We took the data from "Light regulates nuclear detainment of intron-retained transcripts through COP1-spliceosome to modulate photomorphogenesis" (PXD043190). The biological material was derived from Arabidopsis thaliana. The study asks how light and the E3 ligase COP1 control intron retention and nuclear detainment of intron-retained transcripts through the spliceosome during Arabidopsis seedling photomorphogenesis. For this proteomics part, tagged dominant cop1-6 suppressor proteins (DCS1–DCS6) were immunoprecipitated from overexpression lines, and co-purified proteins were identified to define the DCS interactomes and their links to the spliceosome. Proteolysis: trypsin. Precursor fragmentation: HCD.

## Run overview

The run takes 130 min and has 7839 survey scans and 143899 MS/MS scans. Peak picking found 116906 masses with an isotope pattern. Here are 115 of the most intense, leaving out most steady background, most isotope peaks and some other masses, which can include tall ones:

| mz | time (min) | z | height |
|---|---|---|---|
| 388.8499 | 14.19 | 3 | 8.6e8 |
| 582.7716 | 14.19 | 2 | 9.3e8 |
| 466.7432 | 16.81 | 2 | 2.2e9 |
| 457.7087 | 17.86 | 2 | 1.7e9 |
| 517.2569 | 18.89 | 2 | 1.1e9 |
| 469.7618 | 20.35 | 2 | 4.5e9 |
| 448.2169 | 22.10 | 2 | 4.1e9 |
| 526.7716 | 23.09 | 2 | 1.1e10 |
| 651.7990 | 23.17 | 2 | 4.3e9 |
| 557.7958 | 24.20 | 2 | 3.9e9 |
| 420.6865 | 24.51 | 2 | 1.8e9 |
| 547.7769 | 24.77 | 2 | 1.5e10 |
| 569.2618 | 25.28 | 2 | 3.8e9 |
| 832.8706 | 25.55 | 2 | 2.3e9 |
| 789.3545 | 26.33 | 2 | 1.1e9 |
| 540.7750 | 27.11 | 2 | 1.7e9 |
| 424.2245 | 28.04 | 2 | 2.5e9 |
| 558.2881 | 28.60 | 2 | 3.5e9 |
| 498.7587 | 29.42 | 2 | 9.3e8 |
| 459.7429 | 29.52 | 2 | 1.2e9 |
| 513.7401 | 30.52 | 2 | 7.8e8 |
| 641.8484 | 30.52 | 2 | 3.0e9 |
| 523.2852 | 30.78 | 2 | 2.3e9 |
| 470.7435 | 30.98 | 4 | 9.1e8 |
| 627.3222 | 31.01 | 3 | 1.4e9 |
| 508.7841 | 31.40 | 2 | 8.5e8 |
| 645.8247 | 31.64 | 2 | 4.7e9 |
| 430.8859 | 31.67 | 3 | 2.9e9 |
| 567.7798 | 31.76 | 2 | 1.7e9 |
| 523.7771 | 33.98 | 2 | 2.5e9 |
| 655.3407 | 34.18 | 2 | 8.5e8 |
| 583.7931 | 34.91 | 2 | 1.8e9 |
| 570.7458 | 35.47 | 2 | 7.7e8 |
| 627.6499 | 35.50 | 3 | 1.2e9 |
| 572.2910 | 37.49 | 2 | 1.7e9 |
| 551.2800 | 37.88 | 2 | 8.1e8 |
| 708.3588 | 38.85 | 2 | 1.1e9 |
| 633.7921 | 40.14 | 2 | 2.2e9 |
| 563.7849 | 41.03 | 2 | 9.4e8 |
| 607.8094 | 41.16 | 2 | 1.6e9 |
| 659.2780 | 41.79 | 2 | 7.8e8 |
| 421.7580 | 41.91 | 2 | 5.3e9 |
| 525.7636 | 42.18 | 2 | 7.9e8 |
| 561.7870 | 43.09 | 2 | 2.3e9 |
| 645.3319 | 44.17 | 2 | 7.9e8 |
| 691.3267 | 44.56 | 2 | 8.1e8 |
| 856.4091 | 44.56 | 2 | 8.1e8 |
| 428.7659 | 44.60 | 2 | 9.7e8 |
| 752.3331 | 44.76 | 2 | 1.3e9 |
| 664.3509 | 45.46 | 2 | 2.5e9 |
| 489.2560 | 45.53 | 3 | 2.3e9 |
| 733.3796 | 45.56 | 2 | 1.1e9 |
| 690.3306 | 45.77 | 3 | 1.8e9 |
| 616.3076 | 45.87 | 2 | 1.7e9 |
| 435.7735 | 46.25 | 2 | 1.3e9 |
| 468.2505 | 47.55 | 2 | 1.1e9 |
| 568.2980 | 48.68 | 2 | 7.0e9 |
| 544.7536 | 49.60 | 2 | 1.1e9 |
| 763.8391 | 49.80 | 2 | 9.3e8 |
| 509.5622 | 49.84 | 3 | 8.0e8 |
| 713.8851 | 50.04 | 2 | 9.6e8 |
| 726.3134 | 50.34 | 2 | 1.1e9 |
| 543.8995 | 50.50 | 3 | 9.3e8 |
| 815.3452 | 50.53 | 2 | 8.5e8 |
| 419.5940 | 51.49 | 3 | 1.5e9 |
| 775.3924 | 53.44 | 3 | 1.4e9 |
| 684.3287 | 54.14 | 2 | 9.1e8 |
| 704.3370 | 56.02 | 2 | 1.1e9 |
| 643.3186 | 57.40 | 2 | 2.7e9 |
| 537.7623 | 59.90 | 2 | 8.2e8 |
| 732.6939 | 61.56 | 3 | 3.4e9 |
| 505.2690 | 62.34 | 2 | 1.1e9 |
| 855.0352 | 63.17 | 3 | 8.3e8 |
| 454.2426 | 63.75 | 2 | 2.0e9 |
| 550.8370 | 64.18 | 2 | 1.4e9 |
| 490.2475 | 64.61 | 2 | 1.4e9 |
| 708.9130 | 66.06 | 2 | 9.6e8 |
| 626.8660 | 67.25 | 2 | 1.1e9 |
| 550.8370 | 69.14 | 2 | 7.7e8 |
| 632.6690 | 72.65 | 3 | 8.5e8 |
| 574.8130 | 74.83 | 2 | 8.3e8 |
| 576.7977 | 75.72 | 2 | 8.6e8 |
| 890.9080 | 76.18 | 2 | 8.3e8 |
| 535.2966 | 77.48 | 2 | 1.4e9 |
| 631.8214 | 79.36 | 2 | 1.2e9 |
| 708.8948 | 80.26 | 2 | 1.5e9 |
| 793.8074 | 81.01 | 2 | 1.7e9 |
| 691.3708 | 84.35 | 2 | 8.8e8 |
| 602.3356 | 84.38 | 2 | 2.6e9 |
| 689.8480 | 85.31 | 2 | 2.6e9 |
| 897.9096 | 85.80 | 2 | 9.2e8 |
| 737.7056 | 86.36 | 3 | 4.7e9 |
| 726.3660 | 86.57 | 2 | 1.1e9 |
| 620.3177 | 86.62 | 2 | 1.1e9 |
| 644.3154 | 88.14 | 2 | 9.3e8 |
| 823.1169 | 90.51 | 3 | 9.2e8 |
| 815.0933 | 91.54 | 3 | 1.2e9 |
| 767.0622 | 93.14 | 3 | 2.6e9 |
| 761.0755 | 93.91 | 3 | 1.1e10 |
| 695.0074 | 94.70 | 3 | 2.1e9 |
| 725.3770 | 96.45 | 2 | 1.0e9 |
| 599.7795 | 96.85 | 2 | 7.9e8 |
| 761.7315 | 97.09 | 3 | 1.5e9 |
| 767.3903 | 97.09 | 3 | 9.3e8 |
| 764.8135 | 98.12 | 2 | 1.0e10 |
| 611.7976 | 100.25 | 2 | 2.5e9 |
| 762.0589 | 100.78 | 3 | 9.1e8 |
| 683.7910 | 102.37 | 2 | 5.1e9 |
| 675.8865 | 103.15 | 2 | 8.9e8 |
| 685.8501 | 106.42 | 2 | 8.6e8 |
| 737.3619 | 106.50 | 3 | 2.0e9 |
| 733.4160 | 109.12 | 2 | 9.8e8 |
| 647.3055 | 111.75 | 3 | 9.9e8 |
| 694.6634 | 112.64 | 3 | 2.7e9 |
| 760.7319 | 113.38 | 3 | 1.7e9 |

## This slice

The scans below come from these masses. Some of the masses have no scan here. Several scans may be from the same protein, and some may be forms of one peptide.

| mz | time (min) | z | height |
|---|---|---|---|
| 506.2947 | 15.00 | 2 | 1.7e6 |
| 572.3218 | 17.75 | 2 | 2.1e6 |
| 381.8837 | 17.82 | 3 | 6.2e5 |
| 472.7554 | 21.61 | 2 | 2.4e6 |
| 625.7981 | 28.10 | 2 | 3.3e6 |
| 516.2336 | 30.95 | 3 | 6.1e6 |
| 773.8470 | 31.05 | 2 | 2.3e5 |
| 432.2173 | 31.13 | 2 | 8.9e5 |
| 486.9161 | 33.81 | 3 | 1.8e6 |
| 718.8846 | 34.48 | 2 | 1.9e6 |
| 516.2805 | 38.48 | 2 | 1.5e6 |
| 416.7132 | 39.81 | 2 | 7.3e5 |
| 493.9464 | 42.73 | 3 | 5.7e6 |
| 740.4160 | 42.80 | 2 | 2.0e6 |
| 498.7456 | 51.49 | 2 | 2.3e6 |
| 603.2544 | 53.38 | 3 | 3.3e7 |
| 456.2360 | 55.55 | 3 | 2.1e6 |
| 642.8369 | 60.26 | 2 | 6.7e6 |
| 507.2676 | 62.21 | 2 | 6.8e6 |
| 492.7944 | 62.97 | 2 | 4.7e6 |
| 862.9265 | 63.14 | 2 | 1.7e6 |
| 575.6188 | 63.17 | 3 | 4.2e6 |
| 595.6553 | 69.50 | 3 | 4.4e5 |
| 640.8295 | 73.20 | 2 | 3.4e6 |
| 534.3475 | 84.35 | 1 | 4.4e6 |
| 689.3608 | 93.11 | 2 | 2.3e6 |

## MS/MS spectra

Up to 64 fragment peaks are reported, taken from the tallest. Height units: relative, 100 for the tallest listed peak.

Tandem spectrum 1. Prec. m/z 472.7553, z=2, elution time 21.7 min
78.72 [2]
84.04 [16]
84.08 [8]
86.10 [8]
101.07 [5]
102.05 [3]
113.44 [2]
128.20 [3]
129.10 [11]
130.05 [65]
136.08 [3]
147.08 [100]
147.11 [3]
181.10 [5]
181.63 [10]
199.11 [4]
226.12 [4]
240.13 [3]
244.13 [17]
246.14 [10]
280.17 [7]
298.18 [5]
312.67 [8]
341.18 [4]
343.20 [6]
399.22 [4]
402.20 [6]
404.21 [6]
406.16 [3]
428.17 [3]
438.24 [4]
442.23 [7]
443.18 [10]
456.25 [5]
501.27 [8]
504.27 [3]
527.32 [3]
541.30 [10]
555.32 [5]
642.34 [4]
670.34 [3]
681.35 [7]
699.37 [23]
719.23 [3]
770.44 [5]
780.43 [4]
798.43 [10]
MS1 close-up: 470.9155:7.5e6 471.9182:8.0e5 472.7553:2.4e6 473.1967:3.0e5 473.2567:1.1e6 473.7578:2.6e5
Fragment matches:
- 147.08: y1
- 246.14: y2
- 404.21: y4
- 244.13: b2
- 341.18: b3
- 442.23: b4
- 541.30: b5
- 642.34: b6
- 699.37: b7
- 798.43: b8
- 130.05: y1-NH3
- 226.12: b2-H2O
- 312.67: b6-H2O++
- 681.35: b7-H2O
- 780.43: b8-H2O
- 770.44: a8
- 181.10: PT-H2O internal
- 199.11: PT internal
- 280.17: PTV-H2O internal
- 298.18: PTV internal
- 399.22: PTVT internal
- 456.25: PTVTG internal
- 555.32: PTVTGV internal
- 84.04: imm Q-NH3
- 84.08: imm K-NH3
- 101.07: imm Q
Best candidate: KDPTVTGVQ
Posterior probability: 0.99

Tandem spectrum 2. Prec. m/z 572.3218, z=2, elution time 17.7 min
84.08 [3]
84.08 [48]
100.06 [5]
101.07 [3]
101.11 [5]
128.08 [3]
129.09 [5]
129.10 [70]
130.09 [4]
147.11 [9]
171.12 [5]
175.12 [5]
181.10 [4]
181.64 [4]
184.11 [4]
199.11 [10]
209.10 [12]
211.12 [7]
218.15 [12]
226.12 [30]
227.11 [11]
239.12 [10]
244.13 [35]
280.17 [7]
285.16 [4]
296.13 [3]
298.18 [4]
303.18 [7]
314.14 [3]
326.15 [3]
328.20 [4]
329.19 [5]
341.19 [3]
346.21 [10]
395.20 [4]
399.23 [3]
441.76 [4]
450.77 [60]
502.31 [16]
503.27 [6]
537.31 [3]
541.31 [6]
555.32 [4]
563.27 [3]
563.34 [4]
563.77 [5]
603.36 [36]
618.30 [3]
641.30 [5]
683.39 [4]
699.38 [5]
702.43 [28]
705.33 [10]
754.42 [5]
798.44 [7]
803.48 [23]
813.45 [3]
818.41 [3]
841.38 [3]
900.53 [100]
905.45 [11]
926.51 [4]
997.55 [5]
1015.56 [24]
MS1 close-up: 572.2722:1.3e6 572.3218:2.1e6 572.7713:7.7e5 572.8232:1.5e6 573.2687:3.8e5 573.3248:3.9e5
Against scan 1, this peptide measures about 199.13 Da heavier. Shared peaks include that scan's b2, b3, b5 and b7. Shifted by that mass: scan 1's b8 to 997.55 (b10 here), y1 to 346.21 (y3 here), y4 to 603.36 (y6 here).
Fragment matches:
- 147.11: y1
- 218.15: y2
- 346.21: y3
- 502.31: y5
- 603.36: y6
- 702.43: y7
- 803.48: y8
- 900.53: y9
- 450.77: y9++
- 1015.56: y10
- 244.13: b2
- 341.19: b3
- 541.31: b5
- 699.38: b7
- 926.51: b9
- 997.55: b10
- 129.10: y1-H2O
- 130.09: y1-NH3
- 328.20: y3-H2O
- 329.19: y3-NH3
- 441.76: y9-H2O++
- 226.12: b2-H2O
- 227.11: b2-NH3
- 101.11: a1
- 171.12: PT-CO internal
- 181.10: PT-H2O internal
- 199.11: PT internal
- 280.17: PTV-H2O internal
- 285.16: GVQ internal
- 296.13: DPT-H2O internal
- 298.18: PTV internal
- 314.14: DPT internal
- 399.23: PTVT internal
- 555.32: PTVTGV internal
- 84.08: imm K-NH3
- 101.07: imm Q
Best candidate: KDPTVTGVQAK
Posterior probability: 0.99

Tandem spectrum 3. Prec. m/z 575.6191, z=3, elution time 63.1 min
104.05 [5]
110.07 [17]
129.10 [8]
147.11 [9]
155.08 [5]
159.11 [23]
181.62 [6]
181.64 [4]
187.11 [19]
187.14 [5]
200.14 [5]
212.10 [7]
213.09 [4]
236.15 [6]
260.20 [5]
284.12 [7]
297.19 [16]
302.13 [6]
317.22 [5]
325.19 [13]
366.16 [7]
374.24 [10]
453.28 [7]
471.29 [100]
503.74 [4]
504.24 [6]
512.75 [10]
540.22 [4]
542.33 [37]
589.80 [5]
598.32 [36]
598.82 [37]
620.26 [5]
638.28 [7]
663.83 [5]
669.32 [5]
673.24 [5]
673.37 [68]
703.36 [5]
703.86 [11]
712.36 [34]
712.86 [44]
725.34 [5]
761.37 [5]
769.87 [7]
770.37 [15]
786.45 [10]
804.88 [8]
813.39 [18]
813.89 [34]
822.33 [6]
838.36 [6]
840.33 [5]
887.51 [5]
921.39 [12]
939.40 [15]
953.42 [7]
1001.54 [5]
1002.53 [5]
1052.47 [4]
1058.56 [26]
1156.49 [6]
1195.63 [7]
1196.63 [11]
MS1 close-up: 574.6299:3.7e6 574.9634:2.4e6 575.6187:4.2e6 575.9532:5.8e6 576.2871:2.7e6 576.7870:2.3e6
Fragment matches:
- 147.11: y1
- 260.20: y2
- 317.22: y3
- 159.11: y3++
- 374.24: y4
- 471.29: y5
- 236.15: y5++
- 542.33: y6
- 673.37: y7
- 786.45: y8
- 887.51: y9
- 1001.54: y10
- 1058.56: y11
- 1195.63: y12
- 598.32: y12++
- 663.83: y13++
- 712.36: y14++
- 769.87: y15++
- 813.39: y16++
- 187.11: b2
- 302.13: b3
- 838.36: b8
- 939.40: b9
- 1052.47: b10
- 129.10: y1-H2O
- 589.80: y12-NH3++
- 703.36: y14-H2O++
- 761.37: y15-NH3++
- 804.88: y16-NH3++
- 284.12: b3-H2O
- 921.39: b9-H2O
- 155.08: PG internal
- 212.10: PGG internal
- 213.09: DP internal
- 325.19: PGGL internal
- 366.16: PMH internal
- 104.05: imm M
- 110.07: imm H
- 598.82: y12++ 13C
- 712.86: y14++ 13C
- 813.89: y16++ 13C
Best candidate: VSDPMHGNTIMAPGGLK
Posterior probability: 0.99

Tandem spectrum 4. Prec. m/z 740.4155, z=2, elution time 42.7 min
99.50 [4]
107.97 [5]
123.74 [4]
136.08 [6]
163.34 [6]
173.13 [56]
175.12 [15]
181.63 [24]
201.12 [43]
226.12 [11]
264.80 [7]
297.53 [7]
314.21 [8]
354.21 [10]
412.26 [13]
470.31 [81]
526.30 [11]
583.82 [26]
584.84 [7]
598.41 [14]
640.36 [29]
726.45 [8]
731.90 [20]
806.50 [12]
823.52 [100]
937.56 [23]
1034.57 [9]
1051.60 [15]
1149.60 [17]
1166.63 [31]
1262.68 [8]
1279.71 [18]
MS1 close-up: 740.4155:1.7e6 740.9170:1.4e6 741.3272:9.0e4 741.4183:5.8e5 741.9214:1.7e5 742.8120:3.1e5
Fragment matches:
- 175.12: y1
- 470.31: y4
- 598.41: y5
- 726.45: y6
- 823.52: y7
- 412.26: y7++
- 937.56: y8
- 1051.60: y9
- 526.30: y9++
- 1166.63: y10
- 583.82: y10++
- 1279.71: y11
- 640.36: y11++
- 201.12: b2
- 314.21: b3
- 806.50: y7-NH3
- 1034.57: y9-NH3
- 1149.60: y10-NH3
- 1262.68: y11-NH3
- 173.13: a2
- 731.90: parent-NH3++
- 226.12: PQ internal
- 354.21: PQK internal
Best candidate: SILDNNPQKPVVR
Posterior probability: 0.99

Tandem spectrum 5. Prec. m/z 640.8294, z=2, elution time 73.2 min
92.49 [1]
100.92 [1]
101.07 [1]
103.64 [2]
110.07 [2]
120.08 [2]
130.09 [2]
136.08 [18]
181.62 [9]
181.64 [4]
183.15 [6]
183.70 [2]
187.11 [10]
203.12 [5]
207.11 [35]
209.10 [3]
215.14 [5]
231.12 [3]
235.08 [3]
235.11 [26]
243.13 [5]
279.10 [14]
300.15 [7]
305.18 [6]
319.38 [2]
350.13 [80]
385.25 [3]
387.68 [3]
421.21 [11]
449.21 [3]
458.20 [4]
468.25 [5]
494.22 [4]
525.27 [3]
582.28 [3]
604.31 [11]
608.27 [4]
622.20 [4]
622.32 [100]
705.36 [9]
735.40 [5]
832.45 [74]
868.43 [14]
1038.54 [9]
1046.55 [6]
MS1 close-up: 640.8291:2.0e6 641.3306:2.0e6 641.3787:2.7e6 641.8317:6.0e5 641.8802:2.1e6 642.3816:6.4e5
Fragment matches:
- 305.18: y3
- 468.25: y4
- 525.27: y5
- 622.32: y6
- 735.40: y7
- 832.45: y8
- 1046.55: y10
- 235.11: b2
- 350.13: b3
- 449.21: b4
- 130.09: y1-NH3
- 604.31: y6-H2O
- 207.11: a2
- 421.21: a4
- 279.10: YD internal
- 136.08: imm Y
Best candidate: AYDVPIPGYGTK
Posterior probability: 0.99

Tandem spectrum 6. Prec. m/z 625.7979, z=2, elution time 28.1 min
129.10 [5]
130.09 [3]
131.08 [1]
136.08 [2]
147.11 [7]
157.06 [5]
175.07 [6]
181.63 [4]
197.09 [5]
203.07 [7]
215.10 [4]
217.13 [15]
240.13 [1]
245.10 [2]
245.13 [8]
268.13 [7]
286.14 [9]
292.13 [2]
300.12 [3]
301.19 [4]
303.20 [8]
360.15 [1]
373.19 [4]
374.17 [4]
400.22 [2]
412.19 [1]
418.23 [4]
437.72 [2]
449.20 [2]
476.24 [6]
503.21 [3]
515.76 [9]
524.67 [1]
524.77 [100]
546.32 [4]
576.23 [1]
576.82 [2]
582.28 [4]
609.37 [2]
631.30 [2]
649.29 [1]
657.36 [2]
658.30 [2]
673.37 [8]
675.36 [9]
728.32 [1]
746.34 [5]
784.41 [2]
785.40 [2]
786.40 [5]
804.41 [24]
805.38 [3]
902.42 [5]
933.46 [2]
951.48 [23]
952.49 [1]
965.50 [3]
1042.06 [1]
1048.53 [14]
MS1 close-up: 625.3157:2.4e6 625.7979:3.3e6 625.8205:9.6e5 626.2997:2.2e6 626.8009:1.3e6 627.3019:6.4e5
Fragment matches:
- 147.11: y1
- 303.20: y3
- 418.23: y4
- 546.32: y5
- 675.36: y6
- 804.41: y7
- 951.48: y8
- 476.24: y8++
- 1048.53: y9
- 524.77: y9++
- 582.28: y10++
- 203.07: b2
- 300.12: b3
- 576.23: b5
- 503.21: b9++
- 129.10: y1-H2O
- 130.09: y1-NH3
- 400.22: y4-H2O
- 657.36: y6-H2O
- 786.40: y7-H2O
- 933.46: y8-H2O
- 515.76: y9-H2O++
- 175.07: a2
- 217.13: PF-CO internal
- 245.13: PF internal
- 360.15: DPF internal
- 374.17: PFE internal
- 631.30: PFEEK internal
- 746.34: PFEEKD internal
Best candidate: SDPFEEKDGVK
Posterior probability: 0.99

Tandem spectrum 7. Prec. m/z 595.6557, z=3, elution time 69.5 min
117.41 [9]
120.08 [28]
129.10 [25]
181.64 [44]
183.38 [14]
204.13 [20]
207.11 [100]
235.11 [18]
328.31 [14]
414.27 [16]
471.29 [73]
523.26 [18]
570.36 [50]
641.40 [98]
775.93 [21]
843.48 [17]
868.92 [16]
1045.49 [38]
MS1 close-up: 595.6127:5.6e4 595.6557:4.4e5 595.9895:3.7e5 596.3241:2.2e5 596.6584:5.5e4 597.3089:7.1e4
Fragment matches:
- 204.13: y2
- 414.27: y4
- 471.29: y5
- 570.36: y6
- 641.40: y7
- 775.93: y15++
- 235.11: b2
- 1045.49: b9
- 523.26: b9++
- 129.10: y1-H2O
- 207.11: a2
- 120.08: imm F
Best candidate: SFNDKPINEVAVGPIGK
Posterior probability: 0.90

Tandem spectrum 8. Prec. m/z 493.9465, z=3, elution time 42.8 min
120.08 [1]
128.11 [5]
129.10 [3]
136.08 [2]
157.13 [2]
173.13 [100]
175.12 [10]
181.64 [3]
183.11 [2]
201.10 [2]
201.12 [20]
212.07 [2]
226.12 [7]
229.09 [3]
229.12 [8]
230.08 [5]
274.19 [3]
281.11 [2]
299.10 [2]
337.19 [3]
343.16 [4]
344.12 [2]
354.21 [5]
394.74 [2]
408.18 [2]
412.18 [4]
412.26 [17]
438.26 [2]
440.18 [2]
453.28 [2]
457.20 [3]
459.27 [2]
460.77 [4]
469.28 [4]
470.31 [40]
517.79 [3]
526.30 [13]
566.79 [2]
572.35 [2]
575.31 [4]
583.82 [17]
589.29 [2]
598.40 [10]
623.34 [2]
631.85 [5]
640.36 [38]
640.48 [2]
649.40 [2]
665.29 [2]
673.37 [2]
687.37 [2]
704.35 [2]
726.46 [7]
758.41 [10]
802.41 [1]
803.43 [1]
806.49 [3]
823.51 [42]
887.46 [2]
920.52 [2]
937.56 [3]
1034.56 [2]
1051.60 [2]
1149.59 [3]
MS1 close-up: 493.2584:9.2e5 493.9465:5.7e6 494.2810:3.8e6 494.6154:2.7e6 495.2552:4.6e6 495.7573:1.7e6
The same neutral mass as scan 4, at another charge and at about the same time. Shared peaks include that scan's y6, y7, y7++, y8, y9, y9++, y10++ and y11++.
Fragment matches:
- 175.12: y1
- 274.19: y2
- 470.31: y4
- 598.40: y5
- 726.46: y6
- 823.51: y7
- 412.26: y7++
- 937.56: y8
- 469.28: y8++
- 1051.60: y9
- 526.30: y9++
- 583.82: y10++
- 640.36: y11++
- 201.12: b2
- 453.28: y4-NH3
- 806.49: y7-NH3
- 920.52: y8-NH3
- 460.77: y8-NH3++
- 517.79: y9-NH3++
- 1149.59: y10-NH3
- 575.31: y10-NH3++
- 631.85: y11-NH3++
- 183.11: b2-H2O
- 173.13: a2
- 226.12: PQ internal
- 229.09: NN internal
- 229.12: LD internal
- 230.08: DN internal
- 343.16: LDN internal
- 344.12: DNN internal
- 354.21: PQK internal
- 457.20: LDNN internal
- 649.40: PQKPVV internal
Best candidate: SILDNNPQKPVVR
Posterior probability: 0.99

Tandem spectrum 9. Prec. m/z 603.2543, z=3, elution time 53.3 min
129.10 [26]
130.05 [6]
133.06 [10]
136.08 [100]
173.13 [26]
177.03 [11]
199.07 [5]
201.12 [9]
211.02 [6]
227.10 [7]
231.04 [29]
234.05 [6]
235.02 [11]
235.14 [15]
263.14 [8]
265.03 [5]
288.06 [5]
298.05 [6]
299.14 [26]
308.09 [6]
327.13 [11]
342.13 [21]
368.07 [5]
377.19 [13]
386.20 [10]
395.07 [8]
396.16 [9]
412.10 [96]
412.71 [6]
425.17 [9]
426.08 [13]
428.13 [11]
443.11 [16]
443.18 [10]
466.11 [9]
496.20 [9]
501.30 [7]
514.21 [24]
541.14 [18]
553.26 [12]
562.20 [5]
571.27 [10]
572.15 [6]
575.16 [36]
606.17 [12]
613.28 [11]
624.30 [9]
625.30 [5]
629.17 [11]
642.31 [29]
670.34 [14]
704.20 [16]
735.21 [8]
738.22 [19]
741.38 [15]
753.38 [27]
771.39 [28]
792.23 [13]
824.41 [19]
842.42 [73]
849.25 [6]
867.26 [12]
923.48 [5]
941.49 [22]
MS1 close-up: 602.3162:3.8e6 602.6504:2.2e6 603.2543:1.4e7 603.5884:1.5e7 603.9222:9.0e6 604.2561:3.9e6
Fragment matches: -
Best candidate: not identified

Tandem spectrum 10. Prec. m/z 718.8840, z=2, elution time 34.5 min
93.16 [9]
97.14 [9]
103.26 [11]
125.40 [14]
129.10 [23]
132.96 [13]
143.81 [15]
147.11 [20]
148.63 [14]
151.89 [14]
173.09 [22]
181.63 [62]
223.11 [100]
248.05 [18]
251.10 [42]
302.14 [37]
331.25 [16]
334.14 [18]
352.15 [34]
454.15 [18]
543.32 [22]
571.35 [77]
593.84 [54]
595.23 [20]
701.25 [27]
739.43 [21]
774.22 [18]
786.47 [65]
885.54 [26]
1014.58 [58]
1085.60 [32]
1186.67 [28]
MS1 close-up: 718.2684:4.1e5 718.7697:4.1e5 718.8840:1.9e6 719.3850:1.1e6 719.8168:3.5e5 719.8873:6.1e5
Fragment matches:
- 147.11: y1
- 571.35: y5
- 786.47: y7
- 885.54: y8
- 1014.58: y9
- 543.32: y10++
- 1186.67: y11
- 593.84: y11++
- 251.10: b2
- 352.15: b3
- 129.10: y1-H2O
- 334.14: b3-H2O
- 223.11: a2
- 173.09: TA internal
Best candidate: SYTAEVSKPVVEK
Posterior probability: 0.99

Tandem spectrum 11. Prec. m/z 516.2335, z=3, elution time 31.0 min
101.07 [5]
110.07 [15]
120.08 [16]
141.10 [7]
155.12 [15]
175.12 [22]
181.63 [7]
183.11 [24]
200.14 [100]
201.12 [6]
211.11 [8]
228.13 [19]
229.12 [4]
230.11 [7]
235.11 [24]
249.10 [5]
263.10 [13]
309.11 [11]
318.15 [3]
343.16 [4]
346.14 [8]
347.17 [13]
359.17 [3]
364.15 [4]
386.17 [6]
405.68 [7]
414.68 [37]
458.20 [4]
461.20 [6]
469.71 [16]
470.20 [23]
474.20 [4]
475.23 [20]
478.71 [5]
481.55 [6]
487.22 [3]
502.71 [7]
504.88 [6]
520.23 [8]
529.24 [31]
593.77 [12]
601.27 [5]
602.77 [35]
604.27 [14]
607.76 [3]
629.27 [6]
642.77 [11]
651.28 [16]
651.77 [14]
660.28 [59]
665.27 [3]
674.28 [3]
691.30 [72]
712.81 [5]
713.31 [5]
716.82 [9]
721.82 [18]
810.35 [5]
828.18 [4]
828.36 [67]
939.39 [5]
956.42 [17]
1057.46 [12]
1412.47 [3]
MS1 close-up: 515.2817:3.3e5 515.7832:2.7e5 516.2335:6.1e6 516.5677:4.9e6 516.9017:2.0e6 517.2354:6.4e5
Fragment matches:
- 175.12: y1
- 347.17: y3
- 475.23: y4
- 604.27: y5
- 691.30: y6
- 828.36: y7
- 414.68: y7++
- 956.42: y8
- 478.71: y8++
- 1057.46: y9
- 529.24: y9++
- 602.77: y10++
- 660.28: y11++
- 716.82: y12++
- 228.13: b2
- 343.16: b3
- 458.20: y4-NH3
- 674.28: y6-NH3
- 810.35: y7-H2O
- 405.68: y7-H2O++
- 939.39: y8-NH3
- 469.71: y8-H2O++
- 470.20: y8-NH3++
- 520.23: y9-H2O++
- 593.77: y10-H2O++
- 651.28: y11-H2O++
- 651.77: y11-NH3++
- 211.11: b2-NH3
- 200.14: a2
- 201.12: LD-CO internal
- 229.12: LD internal
- 230.11: TQ internal
- 235.11: DF-CO internal
- 263.10: DF internal
- 101.07: imm Q
- 110.07: imm H
- 120.08: imm F
Best candidate: NLDFTQHSEQGDR
Posterior probability: 0.99

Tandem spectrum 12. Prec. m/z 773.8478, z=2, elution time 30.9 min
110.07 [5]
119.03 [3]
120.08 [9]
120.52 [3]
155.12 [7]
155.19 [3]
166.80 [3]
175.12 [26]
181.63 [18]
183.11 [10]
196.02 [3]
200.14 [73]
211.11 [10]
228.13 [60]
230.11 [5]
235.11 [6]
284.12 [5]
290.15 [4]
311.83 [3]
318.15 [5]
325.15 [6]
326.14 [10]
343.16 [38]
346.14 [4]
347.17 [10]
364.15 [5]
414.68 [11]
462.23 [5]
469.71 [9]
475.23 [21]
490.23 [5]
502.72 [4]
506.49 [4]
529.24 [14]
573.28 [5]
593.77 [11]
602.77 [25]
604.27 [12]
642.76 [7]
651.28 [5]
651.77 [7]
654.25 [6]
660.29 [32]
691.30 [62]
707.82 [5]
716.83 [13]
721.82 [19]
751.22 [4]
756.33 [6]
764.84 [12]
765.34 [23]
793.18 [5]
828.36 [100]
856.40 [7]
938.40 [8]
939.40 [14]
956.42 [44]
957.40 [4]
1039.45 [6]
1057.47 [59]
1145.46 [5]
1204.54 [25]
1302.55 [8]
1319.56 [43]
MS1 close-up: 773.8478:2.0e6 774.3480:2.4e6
The same neutral mass as scan 11, in a different charge state and at about the same time. Shared peaks include that scan's y7, y7++, y8, y9, y9++, y10++, y11++ and y12++.
Fragment matches:
- 175.12: y1
- 290.15: y2
- 347.17: y3
- 475.23: y4
- 604.27: y5
- 691.30: y6
- 828.36: y7
- 414.68: y7++
- 956.42: y8
- 1057.47: y9
- 529.24: y9++
- 1204.54: y10
- 602.77: y10++
- 1319.56: y11
- 660.29: y11++
- 716.83: y12++
- 228.13: b2
- 343.16: b3
- 490.23: b4
- 856.40: b7
- 938.40: y8-H2O
- 939.40: y8-NH3
- 469.71: y8-H2O++
- 1039.45: y9-H2O
- 593.77: y10-H2O++
- 651.28: y11-H2O++
- 651.77: y11-NH3++
- 707.82: y12-H2O++
- 211.11: b2-NH3
- 325.15: b3-H2O
- 326.14: b3-NH3
- 200.14: a2
- 462.23: a4
- 764.84: parent-H2O++
- 765.34: parent-NH3++
- 230.11: TQ internal
- 346.14: DFT-H2O internal
- 364.15: DFT internal
- 110.07: imm H
- 120.08: imm F
Best candidate: NLDFTQHSEQGDR
Posterior probability: 0.99

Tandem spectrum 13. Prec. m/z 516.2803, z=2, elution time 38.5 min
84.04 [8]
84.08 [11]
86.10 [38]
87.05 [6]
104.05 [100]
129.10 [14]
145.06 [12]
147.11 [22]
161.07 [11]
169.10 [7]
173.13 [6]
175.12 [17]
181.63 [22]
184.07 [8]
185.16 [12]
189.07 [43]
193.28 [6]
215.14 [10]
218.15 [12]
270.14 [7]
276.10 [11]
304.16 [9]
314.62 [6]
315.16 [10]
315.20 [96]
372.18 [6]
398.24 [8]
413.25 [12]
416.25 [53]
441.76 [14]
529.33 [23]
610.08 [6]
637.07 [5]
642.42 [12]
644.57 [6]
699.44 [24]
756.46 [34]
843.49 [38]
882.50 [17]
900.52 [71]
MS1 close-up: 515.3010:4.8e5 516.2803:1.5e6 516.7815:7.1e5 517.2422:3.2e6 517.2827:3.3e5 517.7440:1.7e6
Fragment matches:
- 147.11: y1
- 218.15: y2
- 315.20: y3
- 416.25: y4
- 529.33: y5
- 642.42: y6
- 699.44: y7
- 756.46: y8
- 843.49: y9
- 900.52: y10
- 189.07: b2
- 276.10: b3
- 129.10: y1-H2O
- 398.24: y4-H2O
- 413.25: y9-H2O++
- 882.50: y10-H2O
- 441.76: y10-H2O++
- 161.07: a2
- 145.06: GS internal
- 169.10: PA internal
- 215.14: IT internal
- 270.14: TPA internal
- 315.16: SGGL internal
- 84.08: imm K-NH3
- 86.10: imm L/I
- 104.05: imm M
Best candidate: MGSGGLITPAK
Posterior probability: 0.99

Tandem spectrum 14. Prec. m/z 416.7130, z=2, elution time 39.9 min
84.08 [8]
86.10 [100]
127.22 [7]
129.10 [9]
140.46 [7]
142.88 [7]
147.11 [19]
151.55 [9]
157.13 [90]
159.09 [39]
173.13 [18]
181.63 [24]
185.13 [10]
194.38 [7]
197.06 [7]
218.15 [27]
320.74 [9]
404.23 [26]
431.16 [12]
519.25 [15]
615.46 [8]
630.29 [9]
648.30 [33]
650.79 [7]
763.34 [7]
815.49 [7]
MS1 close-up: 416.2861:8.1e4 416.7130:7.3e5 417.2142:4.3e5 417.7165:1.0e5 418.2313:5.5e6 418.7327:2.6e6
Fragment matches:
- 147.11: y1
- 218.15: y2
- 404.23: y3
- 519.25: y4
- 648.30: y5
- 185.13: b2
- 129.10: y1-H2O
- 630.29: y5-H2O
- 157.13: a2
- 431.16: EDW internal
- 84.08: imm K-NH3
- 86.10: imm L/I
- 159.09: imm W
Best candidate: AIEDWAK
Posterior probability: 0.98

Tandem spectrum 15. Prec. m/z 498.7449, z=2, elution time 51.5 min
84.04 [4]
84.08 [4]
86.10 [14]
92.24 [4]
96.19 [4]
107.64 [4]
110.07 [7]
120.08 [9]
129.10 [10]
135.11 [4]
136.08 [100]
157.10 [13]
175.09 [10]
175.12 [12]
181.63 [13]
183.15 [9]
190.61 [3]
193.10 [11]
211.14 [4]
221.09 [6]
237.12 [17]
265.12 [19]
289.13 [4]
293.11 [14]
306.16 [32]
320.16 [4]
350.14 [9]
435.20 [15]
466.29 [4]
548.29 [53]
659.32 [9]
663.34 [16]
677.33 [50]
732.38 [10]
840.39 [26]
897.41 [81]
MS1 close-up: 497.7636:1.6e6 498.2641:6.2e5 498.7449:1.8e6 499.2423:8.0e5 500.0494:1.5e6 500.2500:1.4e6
Fragment matches:
- 175.12: y1
- 306.16: y2
- 435.20: y3
- 548.29: y4
- 677.33: y5
- 840.39: y6
- 897.41: y7
- 157.10: b2
- 320.16: b3
- 289.13: y2-NH3
- 659.32: y5-H2O
- 129.10: a2
- 193.10: GY-CO internal
- 221.09: GY internal
- 265.12: YE-CO internal
- 293.11: YE internal
- 350.14: GYE internal
- 84.04: imm E-H2O
- 86.10: imm L/I
- 136.08: imm Y
Best candidate: VGYEIEMR
Posterior probability: 0.99

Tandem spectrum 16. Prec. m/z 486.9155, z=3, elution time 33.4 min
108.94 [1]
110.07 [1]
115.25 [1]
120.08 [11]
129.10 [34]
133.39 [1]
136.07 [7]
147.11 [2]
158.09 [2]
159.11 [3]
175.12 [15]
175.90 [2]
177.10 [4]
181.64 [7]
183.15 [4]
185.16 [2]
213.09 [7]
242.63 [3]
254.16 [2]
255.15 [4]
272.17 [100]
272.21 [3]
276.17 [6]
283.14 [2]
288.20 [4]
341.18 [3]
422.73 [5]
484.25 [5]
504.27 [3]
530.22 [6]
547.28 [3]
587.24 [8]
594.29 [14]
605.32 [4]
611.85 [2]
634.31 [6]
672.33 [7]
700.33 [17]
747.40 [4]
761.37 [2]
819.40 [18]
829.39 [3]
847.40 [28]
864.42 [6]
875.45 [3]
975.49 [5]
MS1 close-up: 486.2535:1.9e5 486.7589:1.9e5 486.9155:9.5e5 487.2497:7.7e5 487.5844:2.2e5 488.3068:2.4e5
Fragment matches:
- 175.12: y1
- 272.17: y2
- 484.25: y4
- 242.63: y4++
- 530.22: b4
- 587.24: b5
- 700.33: b6
- 847.40: b7
- 975.49: b8
- 594.29: b10++
- 158.09: y1-NH3
- 254.16: y2-H2O
- 255.15: y2-NH3
- 829.39: b7-H2O
- 672.33: a6
- 819.40: a7
- 213.09: PD internal
- 276.17: FK internal
- 341.18: KPD internal
- 120.08: imm F
Best candidate: EREDGLFKPDPR
Posterior probability: 0.99

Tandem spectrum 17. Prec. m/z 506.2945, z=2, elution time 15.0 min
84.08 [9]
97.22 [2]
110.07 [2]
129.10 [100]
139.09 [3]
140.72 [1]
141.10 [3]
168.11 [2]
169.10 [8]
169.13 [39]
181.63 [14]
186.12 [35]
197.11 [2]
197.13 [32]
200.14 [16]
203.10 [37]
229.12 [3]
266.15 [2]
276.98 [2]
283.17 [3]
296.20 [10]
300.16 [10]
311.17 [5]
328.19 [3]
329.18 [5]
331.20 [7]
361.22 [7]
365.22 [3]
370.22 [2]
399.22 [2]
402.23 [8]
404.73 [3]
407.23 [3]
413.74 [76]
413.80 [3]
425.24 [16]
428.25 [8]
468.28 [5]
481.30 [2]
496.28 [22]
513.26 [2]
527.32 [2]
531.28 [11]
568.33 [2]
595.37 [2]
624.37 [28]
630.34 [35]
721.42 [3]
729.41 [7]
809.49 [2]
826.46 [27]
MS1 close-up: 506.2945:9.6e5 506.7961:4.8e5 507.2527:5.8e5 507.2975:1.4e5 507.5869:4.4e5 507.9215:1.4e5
Fragment matches:
- 203.10: y2
- 331.20: y3
- 402.23: y4
- 531.28: y5
- 630.34: y6
- 729.41: y7
- 826.46: y8
- 413.74: y8++
- 186.12: b2
- 283.17: b3
- 809.49: b8
- 513.26: y5-H2O
- 404.73: y8-H2O++
- 168.11: b2-H2O
- 169.10: b2-NH3
- 266.15: b3-NH3
- 169.13: PV-CO internal
- 197.13: PV internal
- 200.14: AK internal
- 229.12: VE internal
- 296.20: PVV internal
- 300.16: VEA internal
- 311.17: EAK-H2O internal
- 329.18: EAK internal
- 399.22: VVEA internal
- 425.24: PVVE internal
- 428.25: VEAK internal
- 496.28: PVVEA internal
- 624.37: PVVEAK internal
- 84.08: imm K-NH3
Best candidate: GKPVVEAKPS
Posterior probability: 0.99

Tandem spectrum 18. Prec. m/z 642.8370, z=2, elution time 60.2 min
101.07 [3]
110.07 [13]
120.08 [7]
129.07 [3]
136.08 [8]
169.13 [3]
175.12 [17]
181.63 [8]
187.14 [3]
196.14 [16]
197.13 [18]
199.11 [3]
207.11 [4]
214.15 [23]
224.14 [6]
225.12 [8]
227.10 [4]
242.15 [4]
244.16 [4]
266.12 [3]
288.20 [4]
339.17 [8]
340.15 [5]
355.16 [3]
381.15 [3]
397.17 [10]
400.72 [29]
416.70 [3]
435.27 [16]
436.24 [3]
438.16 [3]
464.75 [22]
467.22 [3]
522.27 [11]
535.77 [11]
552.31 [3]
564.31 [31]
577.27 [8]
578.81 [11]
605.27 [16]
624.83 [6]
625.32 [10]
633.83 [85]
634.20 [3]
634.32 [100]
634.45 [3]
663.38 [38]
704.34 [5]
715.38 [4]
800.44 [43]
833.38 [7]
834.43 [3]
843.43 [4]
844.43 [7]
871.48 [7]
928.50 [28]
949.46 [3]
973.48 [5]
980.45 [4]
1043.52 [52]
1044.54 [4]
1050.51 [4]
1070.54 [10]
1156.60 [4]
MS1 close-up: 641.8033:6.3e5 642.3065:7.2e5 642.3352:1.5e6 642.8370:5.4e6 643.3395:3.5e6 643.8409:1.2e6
Fragment matches:
- 175.12: y1
- 288.20: y2
- 435.27: y3
- 564.31: y4
- 663.38: y5
- 800.44: y6
- 400.72: y6++
- 871.48: y7
- 436.24: y7++
- 928.50: y8
- 464.75: y8++
- 1043.52: y9
- 522.27: y9++
- 1156.60: y10
- 578.81: y10++
- 242.15: b2
- 224.14: b2-H2O
- 225.12: b2-NH3
- 339.17: b3-H2O
- 340.15: b3-NH3
- 397.17: b4-NH3
- 467.22: b5-H2O
- 605.27: b6-NH3
- 704.34: b7-NH3
- 833.38: b8-NH3
- 416.70: b8-H2O++
- 980.45: b9-NH3
- 101.07: a1
- 214.15: a2
- 633.83: parent-H2O++
- 634.32: parent-NH3++
- 129.07: GA internal
- 266.12: GAH internal
- 381.15: DGAH internal
- 110.07: imm H
- 120.08: imm F
Best candidate: QLDGAHVEFLR
Posterior probability: 0.99

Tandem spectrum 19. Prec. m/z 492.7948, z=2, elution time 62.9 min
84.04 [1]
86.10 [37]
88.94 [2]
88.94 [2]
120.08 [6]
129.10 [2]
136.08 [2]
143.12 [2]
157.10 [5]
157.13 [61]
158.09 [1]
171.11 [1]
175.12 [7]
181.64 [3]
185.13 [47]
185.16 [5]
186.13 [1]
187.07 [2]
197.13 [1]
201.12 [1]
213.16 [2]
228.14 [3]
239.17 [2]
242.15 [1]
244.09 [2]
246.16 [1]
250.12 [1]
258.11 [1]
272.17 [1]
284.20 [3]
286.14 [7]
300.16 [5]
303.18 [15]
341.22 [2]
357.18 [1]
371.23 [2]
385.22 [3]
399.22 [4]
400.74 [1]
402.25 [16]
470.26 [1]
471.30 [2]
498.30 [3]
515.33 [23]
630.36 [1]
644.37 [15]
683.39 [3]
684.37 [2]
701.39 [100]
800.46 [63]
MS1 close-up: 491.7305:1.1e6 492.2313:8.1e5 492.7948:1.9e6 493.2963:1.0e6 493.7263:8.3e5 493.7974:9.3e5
Fragment matches:
- 175.12: y1
- 246.16: y2
- 303.18: y3
- 402.25: y4
- 515.33: y5
- 644.37: y6
- 701.39: y7
- 800.46: y8
- 400.74: y8++
- 185.13: b2
- 284.20: b3
- 341.22: b4
- 470.26: b5
- 158.09: y1-NH3
- 385.22: y4-NH3
- 498.30: y5-NH3
- 684.37: y7-NH3
- 157.13: a2
- 129.10: VG-CO internal
- 157.10: VG internal
- 185.16: LV-CO internal
- 187.07: GE internal
- 213.16: LV internal
- 228.14: VGA internal
- 300.16: GEL internal
- 399.22: LVGE internal
- 84.04: imm E-H2O
- 86.10: imm L/I
Best candidate: ALVGELVGAR
Posterior probability: 0.99

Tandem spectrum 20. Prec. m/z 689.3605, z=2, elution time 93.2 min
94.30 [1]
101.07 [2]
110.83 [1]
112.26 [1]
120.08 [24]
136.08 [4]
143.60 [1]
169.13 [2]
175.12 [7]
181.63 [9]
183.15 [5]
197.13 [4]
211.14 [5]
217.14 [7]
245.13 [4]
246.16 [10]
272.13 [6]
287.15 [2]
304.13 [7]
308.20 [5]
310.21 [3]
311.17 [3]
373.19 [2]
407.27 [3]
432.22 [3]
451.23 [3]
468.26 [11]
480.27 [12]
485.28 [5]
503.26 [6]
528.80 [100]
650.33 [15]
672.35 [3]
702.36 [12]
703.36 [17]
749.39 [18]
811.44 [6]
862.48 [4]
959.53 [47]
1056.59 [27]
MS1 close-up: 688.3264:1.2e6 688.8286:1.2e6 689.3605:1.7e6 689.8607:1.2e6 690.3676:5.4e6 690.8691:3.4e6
Fragment matches:
- 175.12: y1
- 246.16: y2
- 432.22: y4
- 503.26: y5
- 650.33: y6
- 749.39: y7
- 862.48: y8
- 959.53: y9
- 480.27: y9++
- 1056.59: y10
- 528.80: y10++
- 304.13: b3-H2O
- 183.15: PI-CO internal
- 211.14: PI internal
- 245.13: FP internal
- 308.20: PPI internal
- 310.21: PIV internal
- 120.08: imm F
Best candidate: SSFPPIVFAGEAR
Posterior probability: 0.99

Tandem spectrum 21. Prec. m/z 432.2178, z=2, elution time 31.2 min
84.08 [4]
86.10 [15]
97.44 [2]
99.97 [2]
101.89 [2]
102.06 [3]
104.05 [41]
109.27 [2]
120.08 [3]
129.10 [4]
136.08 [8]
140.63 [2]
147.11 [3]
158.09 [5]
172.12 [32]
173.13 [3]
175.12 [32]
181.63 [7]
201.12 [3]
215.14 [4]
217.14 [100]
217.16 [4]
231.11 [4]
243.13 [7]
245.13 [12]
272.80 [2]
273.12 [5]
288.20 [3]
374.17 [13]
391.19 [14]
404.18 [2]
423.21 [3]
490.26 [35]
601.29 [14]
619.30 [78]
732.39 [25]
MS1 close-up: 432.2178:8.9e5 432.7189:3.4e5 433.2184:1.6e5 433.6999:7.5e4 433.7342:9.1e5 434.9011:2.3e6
Fragment matches:
- 175.12: y1
- 391.19: y3
- 490.26: y4
- 619.30: y5
- 732.39: y6
- 245.13: b2
- 158.09: y1-NH3
- 273.12: y2-NH3
- 601.29: y5-H2O
- 217.14: a2
- 173.13: VT-CO internal
- 201.12: VT internal
- 215.14: LE-CO internal
- 243.13: LE internal
- 86.10: imm L/I
- 102.06: imm E
- 104.05: imm M
Best candidate: MLEVTDR
Posterior probability: 0.98

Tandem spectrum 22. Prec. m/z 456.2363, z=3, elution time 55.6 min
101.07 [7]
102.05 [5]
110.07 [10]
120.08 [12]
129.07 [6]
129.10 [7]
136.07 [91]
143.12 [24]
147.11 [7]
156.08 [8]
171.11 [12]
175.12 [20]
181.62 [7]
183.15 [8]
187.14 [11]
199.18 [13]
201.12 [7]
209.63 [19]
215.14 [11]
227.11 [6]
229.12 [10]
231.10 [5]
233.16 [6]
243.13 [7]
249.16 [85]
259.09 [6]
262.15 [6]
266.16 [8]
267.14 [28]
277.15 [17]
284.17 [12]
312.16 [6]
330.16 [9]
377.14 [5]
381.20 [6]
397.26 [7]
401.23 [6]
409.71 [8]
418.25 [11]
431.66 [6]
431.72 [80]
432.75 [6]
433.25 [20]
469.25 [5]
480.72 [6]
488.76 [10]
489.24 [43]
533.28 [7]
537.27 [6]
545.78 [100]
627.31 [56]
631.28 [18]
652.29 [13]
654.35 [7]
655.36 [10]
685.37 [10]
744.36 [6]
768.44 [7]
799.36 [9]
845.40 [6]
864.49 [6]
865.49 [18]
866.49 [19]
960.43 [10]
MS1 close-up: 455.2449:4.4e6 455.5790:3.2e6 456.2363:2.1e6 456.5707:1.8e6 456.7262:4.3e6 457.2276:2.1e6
Fragment matches:
- 175.12: y1
- 418.25: y3
- 209.63: y3++
- 533.28: y4
- 267.14: y4++
- 381.20: y6++
- 431.72: y7++
- 489.24: y8++
- 545.78: y9++
- 627.31: y10++
- 277.15: b2
- 401.23: y3-NH3
- 631.28: y5-NH3
- 744.36: y6-NH3
- 960.43: y8-NH3
- 480.72: y8-NH3++
- 537.27: y9-NH3++
- 249.16: a2
- 187.14: TL-CO internal
- 201.12: LD-CO internal
- 215.14: TL internal
- 229.12: LD internal
- 312.16: LDT-H2O internal
- 330.16: LDT internal
- 136.07: imm Y
Best candidate: LYLDTLDDSRR
Posterior probability: 0.99

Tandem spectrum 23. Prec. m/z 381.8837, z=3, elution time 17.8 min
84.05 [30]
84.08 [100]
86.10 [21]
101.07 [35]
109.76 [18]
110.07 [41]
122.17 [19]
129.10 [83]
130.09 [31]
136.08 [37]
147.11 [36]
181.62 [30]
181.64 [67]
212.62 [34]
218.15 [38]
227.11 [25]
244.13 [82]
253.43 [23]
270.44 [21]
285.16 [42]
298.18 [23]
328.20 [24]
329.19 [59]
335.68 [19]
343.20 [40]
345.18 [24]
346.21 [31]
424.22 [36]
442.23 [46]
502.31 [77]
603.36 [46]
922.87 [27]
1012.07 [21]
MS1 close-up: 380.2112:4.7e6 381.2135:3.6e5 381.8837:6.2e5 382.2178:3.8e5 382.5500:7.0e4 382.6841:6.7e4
Same neutral mass as scan 2, at another charge and at about the same time. The peaks in common include scan 2's b2, y1, y2, y3, y5 and y6.
Fragment matches:
- 147.11: y1
- 218.15: y2
- 346.21: y3
- 502.31: y5
- 603.36: y6
- 244.13: b2
- 442.23: b4
- 129.10: y1-H2O
- 130.09: y1-NH3
- 328.20: y3-H2O
- 329.19: y3-NH3
- 343.20: y7-NH3++
- 227.11: b2-NH3
- 424.22: b4-H2O
- 212.62: b4-H2O++
- 285.16: GVQ internal
- 298.18: PTV internal
- 84.05: imm Q-NH3
- 84.08: imm K-NH3
- 101.07: imm Q
Best candidate: KDPTVTGVQAK
Posterior probability: 0.99

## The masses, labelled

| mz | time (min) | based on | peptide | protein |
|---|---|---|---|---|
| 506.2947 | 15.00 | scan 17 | GKPVVEAKPS | Uncharacterized protein (A0A178W2X9) |
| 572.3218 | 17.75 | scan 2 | KDPTVTGVQAK | Uncharacterized protein (A0A178W2X9) |
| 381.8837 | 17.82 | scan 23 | KDPTVTGVQAK | Uncharacterized protein (A0A178W2X9) |
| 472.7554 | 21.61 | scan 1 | KDPTVTGVQ | Uncharacterized protein (A0A178W2X9) |
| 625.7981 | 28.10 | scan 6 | SDPFEEKDGVK | DHS2 |
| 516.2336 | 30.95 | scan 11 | NLDFTQHSEQGDR | DHS2 |
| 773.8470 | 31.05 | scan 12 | NLDFTQHSEQGDR | DHS2 |
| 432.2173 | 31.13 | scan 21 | MLEVTDR | LACS2 |
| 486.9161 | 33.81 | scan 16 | EREDGLFKPDPR | PHS2 |
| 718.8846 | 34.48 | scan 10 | SYTAEVSKPVVEK | FAX1 |
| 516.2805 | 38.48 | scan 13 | MGSGGLITPAK | NOP5-2 |
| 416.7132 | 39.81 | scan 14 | AIEDWAK | LACS2 |
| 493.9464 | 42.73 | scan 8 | SILDNNPQKPVVR | PHS2 |
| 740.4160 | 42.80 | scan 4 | SILDNNPQKPVVR | PHS2 |
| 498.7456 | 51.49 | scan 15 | VGYEIEMR | hypothetical protein (A0A7G2F7P3) |
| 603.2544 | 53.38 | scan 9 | unassigned | - |
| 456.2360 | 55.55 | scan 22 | LYLDTLDDSRR | CLPR2 |
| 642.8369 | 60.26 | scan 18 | QLDGAHVEFLR | DHS2 (or a close relative) |
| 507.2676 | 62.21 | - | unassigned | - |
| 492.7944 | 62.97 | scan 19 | ALVGELVGAR | NOP5-2 (or a close relative) |
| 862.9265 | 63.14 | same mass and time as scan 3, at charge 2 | VSDPMHGNTIMAPGGLK | DHS2 |
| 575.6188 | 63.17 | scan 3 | VSDPMHGNTIMAPGGLK | DHS2 |
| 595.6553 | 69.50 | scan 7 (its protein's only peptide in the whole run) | SFNDKPINEVAVGPIGK | EHD2 (rests on one peptide) |
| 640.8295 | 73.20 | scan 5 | AYDVPIPGYGTK | PHS2 |
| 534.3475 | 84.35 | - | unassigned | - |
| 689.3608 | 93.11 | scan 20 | SSFPPIVFAGEAR | DHS2 |

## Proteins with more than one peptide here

- Scans 1, 2, 17 and 23: 3 peptides of Uncharacterized protein (AXX17_At1g22560, A0A178W2X9). These scans cover residues 80-90 and 112-121 of its 126 residues.
- Scans 3, 6, 11, 12, 18 and 20: 5 peptides of Phospho-2-dehydro-3-deoxyheptonate aldolase 2, chloroplastic (DHS2, Q00218). These scans cover residues 82-94, 165-175, 233-245, 318-328 and 395-411 of its 507 residues. 1 of the peptides could also come from a close relative.
- Scans 4, 5, 8 and 16: 3 peptides of Alpha-glucan phosphorylase 2, cytosolic (PHS2, Q9SD76). These scans cover residues 229-240, 431-443 and 731-742 of its 841 residues.
- Scans 13 and 19: 2 peptides of Probable nucleolar protein 5-2 (NOP5-2, Q9MAB3). These scans cover residues 287-296 and 424-434 of its 533 residues. 1 of the peptides could also come from a close relative.
- Scans 14 and 21: 2 peptides of Long chain acyl-CoA synthetase 2 (LACS2, Q9XIA9). These scans cover residues 258-264 and 570-576 of its 665 residues.